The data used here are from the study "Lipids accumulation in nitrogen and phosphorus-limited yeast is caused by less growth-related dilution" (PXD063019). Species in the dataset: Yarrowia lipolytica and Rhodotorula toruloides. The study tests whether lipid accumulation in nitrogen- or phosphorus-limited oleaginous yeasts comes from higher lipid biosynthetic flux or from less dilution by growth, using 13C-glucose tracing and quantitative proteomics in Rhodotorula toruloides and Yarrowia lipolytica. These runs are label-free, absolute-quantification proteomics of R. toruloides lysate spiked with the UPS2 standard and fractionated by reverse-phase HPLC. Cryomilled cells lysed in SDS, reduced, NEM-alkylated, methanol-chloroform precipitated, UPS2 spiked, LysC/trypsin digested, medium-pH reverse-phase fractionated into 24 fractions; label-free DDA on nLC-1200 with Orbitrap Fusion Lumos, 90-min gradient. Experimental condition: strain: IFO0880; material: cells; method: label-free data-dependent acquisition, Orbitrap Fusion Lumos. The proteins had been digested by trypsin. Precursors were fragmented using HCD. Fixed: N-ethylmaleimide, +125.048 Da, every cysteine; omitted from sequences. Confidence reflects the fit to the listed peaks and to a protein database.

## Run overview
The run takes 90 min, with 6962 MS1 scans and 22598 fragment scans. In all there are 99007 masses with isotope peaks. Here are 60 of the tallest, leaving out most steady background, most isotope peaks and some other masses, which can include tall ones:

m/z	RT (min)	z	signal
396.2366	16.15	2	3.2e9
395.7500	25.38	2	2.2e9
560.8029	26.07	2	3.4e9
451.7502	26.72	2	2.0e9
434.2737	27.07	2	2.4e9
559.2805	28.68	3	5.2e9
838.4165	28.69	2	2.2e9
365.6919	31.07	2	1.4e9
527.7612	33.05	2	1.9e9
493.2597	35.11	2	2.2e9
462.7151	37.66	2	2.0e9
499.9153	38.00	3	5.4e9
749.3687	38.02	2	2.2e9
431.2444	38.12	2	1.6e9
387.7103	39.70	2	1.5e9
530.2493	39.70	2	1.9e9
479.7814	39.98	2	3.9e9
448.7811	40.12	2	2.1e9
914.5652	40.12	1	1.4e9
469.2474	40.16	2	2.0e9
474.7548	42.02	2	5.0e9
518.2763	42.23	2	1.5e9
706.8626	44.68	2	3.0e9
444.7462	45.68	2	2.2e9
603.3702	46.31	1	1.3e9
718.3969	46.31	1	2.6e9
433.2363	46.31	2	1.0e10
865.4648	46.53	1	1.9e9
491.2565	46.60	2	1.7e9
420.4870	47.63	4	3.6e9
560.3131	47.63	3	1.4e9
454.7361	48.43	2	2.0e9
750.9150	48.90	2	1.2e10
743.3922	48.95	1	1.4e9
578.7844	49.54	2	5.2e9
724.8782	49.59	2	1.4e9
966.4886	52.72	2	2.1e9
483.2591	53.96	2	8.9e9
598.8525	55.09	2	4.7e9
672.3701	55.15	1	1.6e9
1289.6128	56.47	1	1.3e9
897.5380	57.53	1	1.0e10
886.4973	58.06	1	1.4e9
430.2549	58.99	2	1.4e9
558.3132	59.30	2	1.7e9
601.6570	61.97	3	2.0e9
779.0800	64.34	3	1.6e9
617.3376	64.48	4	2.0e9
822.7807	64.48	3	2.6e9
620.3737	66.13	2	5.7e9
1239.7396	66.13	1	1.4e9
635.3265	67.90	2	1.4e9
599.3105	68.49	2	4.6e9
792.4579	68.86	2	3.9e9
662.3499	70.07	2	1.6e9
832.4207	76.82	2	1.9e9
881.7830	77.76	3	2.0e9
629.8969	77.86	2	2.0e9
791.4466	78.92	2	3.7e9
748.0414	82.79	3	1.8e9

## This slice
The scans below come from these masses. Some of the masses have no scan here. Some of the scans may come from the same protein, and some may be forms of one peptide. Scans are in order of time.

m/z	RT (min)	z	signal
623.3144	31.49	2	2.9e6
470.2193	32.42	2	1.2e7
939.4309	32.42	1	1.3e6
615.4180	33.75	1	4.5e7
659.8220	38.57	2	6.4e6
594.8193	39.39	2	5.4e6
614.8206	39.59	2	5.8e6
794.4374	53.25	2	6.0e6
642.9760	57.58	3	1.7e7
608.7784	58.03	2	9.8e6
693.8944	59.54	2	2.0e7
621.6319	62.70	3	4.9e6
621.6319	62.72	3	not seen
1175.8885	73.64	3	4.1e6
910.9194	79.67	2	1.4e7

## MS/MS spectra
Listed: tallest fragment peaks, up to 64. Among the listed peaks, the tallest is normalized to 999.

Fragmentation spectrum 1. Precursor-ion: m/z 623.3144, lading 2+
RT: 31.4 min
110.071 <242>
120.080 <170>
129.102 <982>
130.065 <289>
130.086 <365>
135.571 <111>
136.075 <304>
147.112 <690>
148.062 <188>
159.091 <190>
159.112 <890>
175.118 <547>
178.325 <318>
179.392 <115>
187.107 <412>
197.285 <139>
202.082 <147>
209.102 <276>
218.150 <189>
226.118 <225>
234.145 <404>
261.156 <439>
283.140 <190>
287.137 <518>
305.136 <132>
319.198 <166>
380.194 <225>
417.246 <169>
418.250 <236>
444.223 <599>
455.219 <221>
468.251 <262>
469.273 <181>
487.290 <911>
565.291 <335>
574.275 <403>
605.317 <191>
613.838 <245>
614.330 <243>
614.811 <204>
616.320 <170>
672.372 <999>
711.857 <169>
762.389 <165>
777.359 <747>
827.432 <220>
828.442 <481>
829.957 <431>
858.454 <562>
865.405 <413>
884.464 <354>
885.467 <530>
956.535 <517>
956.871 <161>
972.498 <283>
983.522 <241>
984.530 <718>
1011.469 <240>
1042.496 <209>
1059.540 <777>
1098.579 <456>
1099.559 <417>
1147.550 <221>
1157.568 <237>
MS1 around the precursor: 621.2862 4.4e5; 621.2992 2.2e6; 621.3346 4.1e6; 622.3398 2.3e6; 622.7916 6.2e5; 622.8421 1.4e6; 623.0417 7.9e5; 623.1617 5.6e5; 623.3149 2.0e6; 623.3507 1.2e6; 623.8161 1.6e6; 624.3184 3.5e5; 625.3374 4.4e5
Top hit: SVSNWGQPATAK
Probability: 99%
Alternatives: none
From: BY PROTMAP: gi|342319153|gb|EGU11103.1| VHS domain-containing protein [Rhodotorula glutinis ATCC 204091] (FGENESH: predicted gene_10.309, A0A0K3CQX8)
Marked peaks: 129.102 -> y1-H2O; 130.086 -> y1-NH3; 147.112 -> y1; 159.091 -> immonium W; 159.112 -> a2; 187.107 -> b2; 218.150 -> y2; 283.140 -> int GQP; 319.198 -> y3; 469.273 -> y5-H2O; 487.290 -> y5; 574.275 -> b5; 614.811 -> parent-NH3^2; 672.372 -> y7; 858.454 -> y8; 972.498 -> y9; 1011.469 -> b10-NH3; 1042.496 -> y10-NH3; 1059.540 -> y10

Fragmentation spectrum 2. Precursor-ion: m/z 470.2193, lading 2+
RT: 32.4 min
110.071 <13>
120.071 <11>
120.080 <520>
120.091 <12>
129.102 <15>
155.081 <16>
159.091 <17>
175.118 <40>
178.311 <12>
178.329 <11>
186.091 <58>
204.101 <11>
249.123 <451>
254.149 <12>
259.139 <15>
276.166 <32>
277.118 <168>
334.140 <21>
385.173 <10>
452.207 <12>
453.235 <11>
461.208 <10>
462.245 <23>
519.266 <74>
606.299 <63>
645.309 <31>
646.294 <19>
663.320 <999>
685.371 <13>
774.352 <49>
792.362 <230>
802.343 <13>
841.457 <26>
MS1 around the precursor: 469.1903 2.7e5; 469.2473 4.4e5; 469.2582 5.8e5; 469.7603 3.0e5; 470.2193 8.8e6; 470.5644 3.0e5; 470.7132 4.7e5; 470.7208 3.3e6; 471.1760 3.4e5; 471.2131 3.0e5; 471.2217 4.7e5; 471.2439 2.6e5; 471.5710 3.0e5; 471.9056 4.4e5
Top hit: FEGSGWTR
Probability: 99%
Alternatives: none
From: DNA mismatch repair protein MSH2 (FGENESH: predicted gene_10.56, A0A0K3CK95)
Marked peaks: 120.080 -> immonium F; 159.091 -> immonium W; 175.118 -> y1; 249.123 -> a2; 259.139 -> y2-NH3; 276.166 -> y2; 277.118 -> b2; 334.140 -> b3; 461.208 -> parent-H2O^2; 462.245 -> y3; 519.266 -> y4; 606.299 -> y5; 645.309 -> y6-H2O; 646.294 -> y6-NH3; 663.320 -> y6; 774.352 -> y7-H2O; 792.362 -> y7

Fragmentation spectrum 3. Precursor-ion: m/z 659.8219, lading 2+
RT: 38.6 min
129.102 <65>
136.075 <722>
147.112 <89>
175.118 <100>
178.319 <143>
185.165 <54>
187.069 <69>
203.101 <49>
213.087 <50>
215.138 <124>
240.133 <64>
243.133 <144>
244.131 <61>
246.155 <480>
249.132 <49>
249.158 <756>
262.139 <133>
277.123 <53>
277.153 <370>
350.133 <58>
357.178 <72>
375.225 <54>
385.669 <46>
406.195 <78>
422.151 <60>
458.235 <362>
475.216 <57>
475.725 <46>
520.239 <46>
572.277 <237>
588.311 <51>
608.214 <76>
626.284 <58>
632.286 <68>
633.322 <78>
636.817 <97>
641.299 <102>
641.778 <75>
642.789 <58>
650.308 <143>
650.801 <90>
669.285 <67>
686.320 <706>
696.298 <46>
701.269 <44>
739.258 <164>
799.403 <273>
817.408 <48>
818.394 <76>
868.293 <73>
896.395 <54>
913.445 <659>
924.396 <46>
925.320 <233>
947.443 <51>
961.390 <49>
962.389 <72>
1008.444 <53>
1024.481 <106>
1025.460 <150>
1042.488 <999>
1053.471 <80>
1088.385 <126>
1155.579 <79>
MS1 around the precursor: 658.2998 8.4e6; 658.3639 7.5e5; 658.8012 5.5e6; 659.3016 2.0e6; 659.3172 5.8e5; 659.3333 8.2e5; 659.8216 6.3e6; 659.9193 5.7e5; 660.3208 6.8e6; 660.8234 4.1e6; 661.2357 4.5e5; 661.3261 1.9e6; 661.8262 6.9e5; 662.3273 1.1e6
Top hit: YLENLNNPDAR
Probability: 99%
Alternatives: none
From: Proteophosphoglycan 5 (FGENESH: predicted gene_13.32, A0A0K3CT12)
Marked peaks: 136.075 -> immonium Y; 175.118 -> y1; 187.069 -> int DA; 213.087 -> int PD; 215.138 -> int LE-CO; 243.133 -> int LE; 246.155 -> y2; 249.158 -> a2; 277.153 -> b2; 357.178 -> int LEN; 406.195 -> b3; 458.235 -> y4; 520.239 -> b4; 572.277 -> y5; 633.322 -> b5; 686.320 -> y6; 799.403 -> y7; 913.445 -> y8; 1024.481 -> y9-H2O; 1025.460 -> y9-NH3; 1042.488 -> y9; 1155.579 -> y10

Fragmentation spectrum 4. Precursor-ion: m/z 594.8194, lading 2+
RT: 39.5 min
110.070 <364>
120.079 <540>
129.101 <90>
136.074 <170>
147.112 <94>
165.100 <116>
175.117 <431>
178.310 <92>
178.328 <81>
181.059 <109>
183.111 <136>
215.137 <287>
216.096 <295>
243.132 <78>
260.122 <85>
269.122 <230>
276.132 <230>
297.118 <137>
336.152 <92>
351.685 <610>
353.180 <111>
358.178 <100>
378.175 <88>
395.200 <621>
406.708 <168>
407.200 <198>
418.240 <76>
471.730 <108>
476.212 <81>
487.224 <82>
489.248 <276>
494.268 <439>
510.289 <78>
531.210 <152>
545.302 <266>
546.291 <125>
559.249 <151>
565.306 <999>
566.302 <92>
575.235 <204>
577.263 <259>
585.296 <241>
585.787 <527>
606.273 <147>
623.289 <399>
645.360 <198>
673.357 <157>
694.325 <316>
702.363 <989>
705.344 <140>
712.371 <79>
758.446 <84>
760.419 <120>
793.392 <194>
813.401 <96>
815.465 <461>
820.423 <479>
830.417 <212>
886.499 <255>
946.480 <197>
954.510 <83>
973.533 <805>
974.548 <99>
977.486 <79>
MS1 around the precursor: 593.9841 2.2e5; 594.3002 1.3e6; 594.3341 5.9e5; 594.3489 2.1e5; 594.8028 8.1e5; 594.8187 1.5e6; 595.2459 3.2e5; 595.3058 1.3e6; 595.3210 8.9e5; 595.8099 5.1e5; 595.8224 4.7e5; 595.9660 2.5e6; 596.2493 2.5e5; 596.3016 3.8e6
Top hit: SQSAGLNLTAAR
Probability: 99%
Alternatives: none
From: Proteophosphoglycan 5 (FGENESH: predicted gene_13.32, A0A0K3CT12)
Marked peaks: 175.117 -> y1; 216.096 -> b2; 418.240 -> y4; 645.360 -> y6; 758.446 -> y7; 815.465 -> y8; 886.499 -> y9; 973.533 -> y10

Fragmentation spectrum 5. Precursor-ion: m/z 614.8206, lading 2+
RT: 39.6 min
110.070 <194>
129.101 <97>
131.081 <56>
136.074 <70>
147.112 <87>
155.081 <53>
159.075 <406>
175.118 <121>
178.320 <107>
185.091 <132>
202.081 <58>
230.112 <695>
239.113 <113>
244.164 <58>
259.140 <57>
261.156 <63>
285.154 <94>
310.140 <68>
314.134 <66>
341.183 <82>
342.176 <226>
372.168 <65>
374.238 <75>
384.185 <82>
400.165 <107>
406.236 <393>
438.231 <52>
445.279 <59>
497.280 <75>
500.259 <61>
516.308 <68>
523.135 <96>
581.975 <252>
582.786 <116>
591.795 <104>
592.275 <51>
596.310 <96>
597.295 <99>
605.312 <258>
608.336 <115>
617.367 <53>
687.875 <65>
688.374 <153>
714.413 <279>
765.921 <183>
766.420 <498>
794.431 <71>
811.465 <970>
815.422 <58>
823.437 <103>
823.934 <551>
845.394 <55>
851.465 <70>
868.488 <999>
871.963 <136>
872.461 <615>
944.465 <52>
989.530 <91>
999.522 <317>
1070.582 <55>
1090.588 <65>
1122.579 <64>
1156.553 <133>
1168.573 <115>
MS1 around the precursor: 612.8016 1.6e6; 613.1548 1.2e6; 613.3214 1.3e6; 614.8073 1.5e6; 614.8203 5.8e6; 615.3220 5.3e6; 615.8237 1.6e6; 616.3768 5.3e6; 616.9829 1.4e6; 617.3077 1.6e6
Top hit: TGAMGPPTAALNK
Probability: 99%
Alternatives: none
From: Inner centromere protein ARK-binding domain-containing protein (FGENESH: predicted gene_2.150, A0A0K3C9C2)
Marked peaks: 129.101 -> y1-H2O; 131.081 -> a2; 147.112 -> y1; 155.081 -> int GP; 159.075 -> b2; 230.112 -> b3; 261.156 -> y2; 341.183 -> int PTAA; 374.238 -> y3; 400.165 -> b5-H2O; 406.236 -> y8^2; 438.231 -> int PPTAA; 445.279 -> y4; 500.259 -> y10^2; 516.308 -> y5; 617.367 -> y6; 714.413 -> y7; 794.431 -> y8-NH3; 811.465 -> y8; 851.465 -> y9-NH3; 868.488 -> y9; 999.522 -> y10; 1070.582 -> y11

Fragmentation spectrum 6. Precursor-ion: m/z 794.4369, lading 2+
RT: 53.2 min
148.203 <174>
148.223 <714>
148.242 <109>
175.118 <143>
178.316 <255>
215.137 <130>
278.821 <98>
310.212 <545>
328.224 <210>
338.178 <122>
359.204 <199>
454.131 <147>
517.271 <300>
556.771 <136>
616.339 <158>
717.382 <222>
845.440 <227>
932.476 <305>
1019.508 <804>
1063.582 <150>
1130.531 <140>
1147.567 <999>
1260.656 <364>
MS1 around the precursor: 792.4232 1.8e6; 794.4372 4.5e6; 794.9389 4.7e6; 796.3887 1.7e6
Top hit: LTLLQSSQTVSASPR
Probability: 99%
Alternatives: none
From: BY PROTMAP: gi|647394802|emb|CDR36036.1| RHTO0S01e12772g1_1 [Rhodosporidium toruloides] (FGENESH: predicted gene_2.339, A0A0K3C6M6)
Marked peaks: 175.118 -> y1; 215.137 -> b2; 310.212 -> b3-H2O; 328.224 -> b3; 359.204 -> y3; 517.271 -> y5; 616.339 -> y6; 717.382 -> y7; 845.440 -> y8; 932.476 -> y9; 1019.508 -> y10; 1130.531 -> y11-NH3; 1147.567 -> y11; 1260.656 -> y12

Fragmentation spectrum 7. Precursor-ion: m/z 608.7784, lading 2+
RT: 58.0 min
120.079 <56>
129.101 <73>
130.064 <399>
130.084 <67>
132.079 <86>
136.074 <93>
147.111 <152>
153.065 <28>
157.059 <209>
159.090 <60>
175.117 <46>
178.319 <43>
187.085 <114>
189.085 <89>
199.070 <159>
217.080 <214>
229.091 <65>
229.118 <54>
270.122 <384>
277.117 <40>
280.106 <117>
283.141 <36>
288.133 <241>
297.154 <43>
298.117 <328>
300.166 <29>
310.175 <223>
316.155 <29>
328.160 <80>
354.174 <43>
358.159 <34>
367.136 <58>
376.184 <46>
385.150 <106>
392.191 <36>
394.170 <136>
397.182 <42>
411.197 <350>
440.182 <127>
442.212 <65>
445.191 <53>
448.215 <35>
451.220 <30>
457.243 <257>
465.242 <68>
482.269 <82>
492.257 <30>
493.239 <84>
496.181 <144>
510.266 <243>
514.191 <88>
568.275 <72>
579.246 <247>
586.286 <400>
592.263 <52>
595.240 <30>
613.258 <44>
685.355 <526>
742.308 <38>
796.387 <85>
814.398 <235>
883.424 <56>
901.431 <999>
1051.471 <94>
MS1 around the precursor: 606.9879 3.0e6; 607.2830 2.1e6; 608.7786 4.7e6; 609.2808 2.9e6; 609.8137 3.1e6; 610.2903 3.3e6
Top hit: EWSEVEFYK
Probability: 99%
Alternatives: none
From: RHTO0S08e00144g1_1 (RHTO0S_08e00144g, A0A061B6F6)
Marked peaks: 120.079 -> immonium F; 129.101 -> y1-H2O; 130.084 -> y1-NH3; 136.074 -> immonium Y; 147.111 -> y1; 159.090 -> immonium W; 189.085 -> int SE-CO; 199.070 -> int SE-H2O; 217.080 -> int SE; 229.118 -> int EV; 277.117 -> int EF; 288.133 -> a2; 298.117 -> b2-H2O; 310.175 -> y2; 358.159 -> int EVE; 376.184 -> int VEF; 385.150 -> b3-H2O; 440.182 -> int EFY; 442.212 -> y7-H2O^2; 445.191 -> int SEVE; 451.220 -> y7^2; 457.243 -> y3; 514.191 -> b4-H2O; 568.275 -> y4-H2O; 586.286 -> y4; 613.258 -> b5-H2O; 685.355 -> y5; 742.308 -> b6-H2O; 796.387 -> y6-H2O; 814.398 -> y6; 883.424 -> y7-H2O; 901.431 -> y7

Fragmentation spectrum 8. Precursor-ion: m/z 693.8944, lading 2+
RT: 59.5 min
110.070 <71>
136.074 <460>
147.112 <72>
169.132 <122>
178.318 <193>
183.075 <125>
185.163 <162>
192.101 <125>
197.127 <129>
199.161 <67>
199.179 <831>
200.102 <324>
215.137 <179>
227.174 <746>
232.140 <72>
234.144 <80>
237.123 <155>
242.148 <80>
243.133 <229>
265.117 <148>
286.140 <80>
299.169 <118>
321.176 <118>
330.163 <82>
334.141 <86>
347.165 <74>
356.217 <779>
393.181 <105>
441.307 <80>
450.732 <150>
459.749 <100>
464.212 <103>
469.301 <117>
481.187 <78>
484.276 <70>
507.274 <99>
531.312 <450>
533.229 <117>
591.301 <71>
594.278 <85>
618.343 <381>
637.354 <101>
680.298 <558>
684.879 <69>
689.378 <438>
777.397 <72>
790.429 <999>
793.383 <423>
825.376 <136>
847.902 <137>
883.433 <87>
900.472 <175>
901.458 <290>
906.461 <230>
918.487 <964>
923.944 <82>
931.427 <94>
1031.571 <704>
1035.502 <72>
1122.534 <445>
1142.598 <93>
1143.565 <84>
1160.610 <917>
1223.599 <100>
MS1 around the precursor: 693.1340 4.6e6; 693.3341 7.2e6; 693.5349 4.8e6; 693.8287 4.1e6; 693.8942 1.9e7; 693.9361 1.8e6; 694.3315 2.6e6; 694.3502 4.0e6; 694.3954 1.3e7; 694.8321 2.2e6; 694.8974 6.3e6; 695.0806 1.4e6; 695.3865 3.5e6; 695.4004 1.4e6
Top hit: ILEIQTASPLSSK
Probability: 99%
Alternatives: none
From: Proteophosphoglycan 5 (FGENESH: predicted gene_13.32, A0A0K3CT12)
Marked peaks: 147.112 -> y1; 199.179 -> a2; 215.137 -> int LE-CO; 227.174 -> b2; 234.144 -> y2; 242.148 -> int IQ; 243.133 -> int LE; 321.176 -> y3; 356.217 -> b3; 441.307 -> a4; 459.749 -> y9^2; 469.301 -> b4; 484.276 -> int LEIQ; 531.312 -> y5; 618.343 -> y6; 637.354 -> y12^2; 689.378 -> y7; 790.429 -> y8; 900.472 -> y9-H2O; 901.458 -> y9-NH3; 918.487 -> y9; 1031.571 -> y10; 1142.598 -> y11-H2O; 1160.610 -> y11
Probable co-eluting peptide: YTSELIFADDGR [z=2] - 232.140 -> y2; 265.117 -> b2; 347.165 -> y3; 533.229 -> y5; 594.278 -> b5; 680.298 -> y6; 793.383 -> y7; 906.461 -> y8; 1035.502 -> y9; 1122.534 -> y10

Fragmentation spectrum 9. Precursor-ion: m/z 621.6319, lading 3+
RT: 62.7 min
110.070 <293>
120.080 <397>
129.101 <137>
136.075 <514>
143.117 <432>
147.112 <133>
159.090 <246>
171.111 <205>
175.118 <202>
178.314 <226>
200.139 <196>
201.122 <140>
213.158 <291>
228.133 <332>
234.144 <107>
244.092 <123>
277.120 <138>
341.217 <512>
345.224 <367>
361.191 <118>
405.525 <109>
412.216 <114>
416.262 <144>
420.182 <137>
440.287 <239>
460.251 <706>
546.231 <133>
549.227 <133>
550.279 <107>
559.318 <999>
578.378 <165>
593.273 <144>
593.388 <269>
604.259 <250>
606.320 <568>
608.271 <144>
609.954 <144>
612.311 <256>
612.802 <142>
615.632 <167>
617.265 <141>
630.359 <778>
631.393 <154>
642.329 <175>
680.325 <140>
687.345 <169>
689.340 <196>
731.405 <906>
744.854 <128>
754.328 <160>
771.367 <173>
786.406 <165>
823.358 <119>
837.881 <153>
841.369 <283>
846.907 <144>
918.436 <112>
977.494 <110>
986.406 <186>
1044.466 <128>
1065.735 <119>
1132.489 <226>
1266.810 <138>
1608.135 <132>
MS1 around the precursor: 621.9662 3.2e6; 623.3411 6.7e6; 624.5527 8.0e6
Top hit: GLWEHMSYQTAVDVAR
Probability: 99%
Alternatives: none
From: Adenylate cyclase (FGENESH: predicted gene_3.471, A0A0K3C8T6)
Marked peaks: 110.070 -> immonium H; 136.075 -> immonium Y; 143.117 -> a2; 159.090 -> immonium W; 171.111 -> b2; 175.118 -> y1; 345.224 -> y3; 460.251 -> y4; 559.318 -> y5; 608.271 -> b10-H2O^2; 615.632 -> parent-H2O^3; 617.265 -> b10^2; 630.359 -> y6; 680.325 -> y12-H2O^2; 689.340 -> y12^2; 731.405 -> y7; 744.854 -> y13-H2O^2; 754.328 -> b6; 823.358 -> b7-H2O; 837.881 -> y14-H2O^2; 841.369 -> b7; 846.907 -> y14^2; 986.406 -> b8-H2O; 1132.489 -> b9

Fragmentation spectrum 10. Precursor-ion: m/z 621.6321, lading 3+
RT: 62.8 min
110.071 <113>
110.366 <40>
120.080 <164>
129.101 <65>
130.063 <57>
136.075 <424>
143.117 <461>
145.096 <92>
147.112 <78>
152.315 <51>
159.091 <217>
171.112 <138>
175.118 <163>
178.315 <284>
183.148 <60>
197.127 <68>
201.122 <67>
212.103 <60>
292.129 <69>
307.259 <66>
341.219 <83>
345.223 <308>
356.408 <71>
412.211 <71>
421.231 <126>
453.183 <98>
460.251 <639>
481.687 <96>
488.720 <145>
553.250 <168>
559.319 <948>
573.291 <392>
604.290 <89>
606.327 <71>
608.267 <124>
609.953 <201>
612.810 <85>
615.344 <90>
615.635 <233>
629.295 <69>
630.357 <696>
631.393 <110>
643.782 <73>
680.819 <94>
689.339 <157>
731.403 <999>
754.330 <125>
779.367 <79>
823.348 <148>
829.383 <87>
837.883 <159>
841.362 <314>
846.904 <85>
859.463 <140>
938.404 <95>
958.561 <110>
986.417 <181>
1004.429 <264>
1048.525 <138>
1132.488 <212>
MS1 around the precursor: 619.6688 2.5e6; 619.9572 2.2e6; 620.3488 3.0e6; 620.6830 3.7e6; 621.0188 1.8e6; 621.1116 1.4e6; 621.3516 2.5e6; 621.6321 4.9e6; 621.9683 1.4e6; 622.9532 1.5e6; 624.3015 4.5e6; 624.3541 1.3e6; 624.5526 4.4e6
The same precursor as scan 9 and at about the same time. The peaks in common include scan 9's y1, y3, y4, y5, y6, y7, y12^2 and y14^2.
Top hit: GLWEHMSYQTAVDVAR
Probability: 99%
Alternatives: none
From: Adenylate cyclase (FGENESH: predicted gene_3.471, A0A0K3C8T6)
Marked peaks: 110.071 -> immonium H; 136.075 -> immonium Y; 143.117 -> a2; 159.091 -> immonium W; 171.112 -> b2; 175.118 -> y1; 292.129 -> int YQ; 345.223 -> y3; 421.231 -> y8-H2O^2; 460.251 -> y4; 559.319 -> y5; 608.267 -> b10-H2O^2; 615.635 -> parent-H2O^3; 630.357 -> y6; 643.782 -> b11-H2O^2; 680.819 -> y12-NH3^2; 689.339 -> y12^2; 731.403 -> y7; 754.330 -> b6; 823.348 -> b7-H2O; 837.883 -> y14-H2O^2; 841.362 -> b7; 846.904 -> y14^2; 859.463 -> y8; 986.417 -> b8-H2O; 1004.429 -> b8; 1132.488 -> b9

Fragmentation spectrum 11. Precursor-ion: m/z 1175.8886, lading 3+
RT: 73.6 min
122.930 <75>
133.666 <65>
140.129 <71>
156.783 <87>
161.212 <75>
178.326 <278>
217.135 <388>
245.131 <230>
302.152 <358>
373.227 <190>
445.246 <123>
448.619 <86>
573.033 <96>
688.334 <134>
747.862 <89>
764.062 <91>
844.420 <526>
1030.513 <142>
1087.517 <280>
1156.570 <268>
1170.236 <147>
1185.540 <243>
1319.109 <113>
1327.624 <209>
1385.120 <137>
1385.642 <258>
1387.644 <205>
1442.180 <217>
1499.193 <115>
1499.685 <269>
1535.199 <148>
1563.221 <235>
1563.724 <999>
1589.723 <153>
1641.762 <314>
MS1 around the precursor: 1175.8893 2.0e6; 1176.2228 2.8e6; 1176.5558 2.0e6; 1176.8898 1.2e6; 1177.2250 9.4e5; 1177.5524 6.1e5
Top hit: MLGVGADIDQRPPGSAGSNLSDWNGWGVQDQAAR
Probability: 90%
Alternatives: none
From: Adenylate cyclase (FGENESH: predicted gene_3.471, A0A0K3C8T6)
Marked peaks: 217.135 -> a2; 245.131 -> b2; 302.152 -> b3; 445.246 -> y4; 688.334 -> y6; 747.862 -> b15^2; 844.420 -> y8; 1030.513 -> y9; 1087.517 -> y10; 1156.570 -> b11; 1185.540 -> y23^2; 1319.109 -> y25-NH3^2; 1327.624 -> y25^2; 1385.120 -> y26^2; 1387.644 -> y12; 1499.193 -> y28^2; 1499.685 -> y28^2 iso1; 1563.221 -> y30^2; 1589.723 -> y14

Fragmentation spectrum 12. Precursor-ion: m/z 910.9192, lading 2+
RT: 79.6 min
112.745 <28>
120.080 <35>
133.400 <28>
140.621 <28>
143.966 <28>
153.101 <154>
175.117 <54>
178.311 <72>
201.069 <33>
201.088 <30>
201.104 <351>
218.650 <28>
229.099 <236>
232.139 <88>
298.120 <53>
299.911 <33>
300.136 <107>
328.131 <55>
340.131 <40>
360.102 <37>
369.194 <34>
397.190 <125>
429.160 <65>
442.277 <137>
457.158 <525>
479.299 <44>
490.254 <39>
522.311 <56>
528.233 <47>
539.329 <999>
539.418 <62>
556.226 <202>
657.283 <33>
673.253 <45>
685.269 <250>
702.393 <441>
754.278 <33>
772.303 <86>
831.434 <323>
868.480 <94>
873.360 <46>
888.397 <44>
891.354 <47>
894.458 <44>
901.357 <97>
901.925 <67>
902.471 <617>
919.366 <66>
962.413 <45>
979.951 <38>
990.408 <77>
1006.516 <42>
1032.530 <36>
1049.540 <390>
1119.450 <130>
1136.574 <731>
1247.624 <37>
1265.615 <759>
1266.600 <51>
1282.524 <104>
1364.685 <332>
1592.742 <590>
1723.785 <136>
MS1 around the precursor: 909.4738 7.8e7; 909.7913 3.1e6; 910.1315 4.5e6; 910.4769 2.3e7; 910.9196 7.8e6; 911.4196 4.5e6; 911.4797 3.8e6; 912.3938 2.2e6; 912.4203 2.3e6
Top hit: no peptide assigned

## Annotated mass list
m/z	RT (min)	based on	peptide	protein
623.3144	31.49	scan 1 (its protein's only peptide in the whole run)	SVSNWGQPATAK	BY PROTMAP: gi|342319153|gb|EGU11103.1| VHS domain-containing protein [Rhodotorula glutinis ATCC 204091] (A0A0K3CQX8) (rests on one peptide)
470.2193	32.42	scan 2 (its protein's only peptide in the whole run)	FEGSGWTR	DNA mismatch repair protein MSH2 (A0A0K3CK95) (rests on one peptide)
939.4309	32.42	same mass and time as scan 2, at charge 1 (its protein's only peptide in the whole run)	FEGSGWTR	DNA mismatch repair protein MSH2 (A0A0K3CK95) (rests on one peptide)
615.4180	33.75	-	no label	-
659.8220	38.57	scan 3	YLENLNNPDAR	Proteophosphoglycan 5 (A0A0K3CT12)
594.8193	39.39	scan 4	SQSAGLNLTAAR	Proteophosphoglycan 5 (A0A0K3CT12)
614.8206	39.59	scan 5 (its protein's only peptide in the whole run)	TGAMGPPTAALNK	Inner centromere protein ARK-binding domain-containing protein (A0A0K3C9C2) (rests on one peptide)
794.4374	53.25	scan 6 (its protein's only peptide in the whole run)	LTLLQSSQTVSASPR	BY PROTMAP: gi|647394802|emb|CDR36036.1| RHTO0S01e12772g1_1 [Rhodosporidium toruloides] (A0A0K3C6M6) (rests on one peptide)
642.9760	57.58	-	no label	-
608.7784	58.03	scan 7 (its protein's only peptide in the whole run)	EWSEVEFYK	RHTO0S08e00144g1_1 (A0A061B6F6) (rests on one peptide)
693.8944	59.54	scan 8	ILEIQTASPLSSK	Proteophosphoglycan 5 (A0A0K3CT12)
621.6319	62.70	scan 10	GLWEHMSYQTAVDVAR	Adenylate cyclase (A0A0K3C8T6)
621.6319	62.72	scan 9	GLWEHMSYQTAVDVAR	Adenylate cyclase (A0A0K3C8T6)
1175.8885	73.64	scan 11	MLGVGADIDQRPPGSAGSNLSDWNGWGVQDQAAR	Adenylate cyclase (A0A0K3C8T6)
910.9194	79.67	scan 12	no label	-

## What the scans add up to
- Scans 3, 4 and 8: 3 peptides of Proteophosphoglycan 5 (FGENESH: predicted gene_13.32, A0A0K3CT12). These scans cover residues 1470-1480, 1586-1598 and 1676-1687 of its 1859 residues.
- Scans 9, 10 and 11: 2 peptides of Adenylate cyclase (FGENESH: predicted gene_3.471, A0A0K3C8T6). These scans cover residues 19-52 and 1460-1475 of its 2009 residues.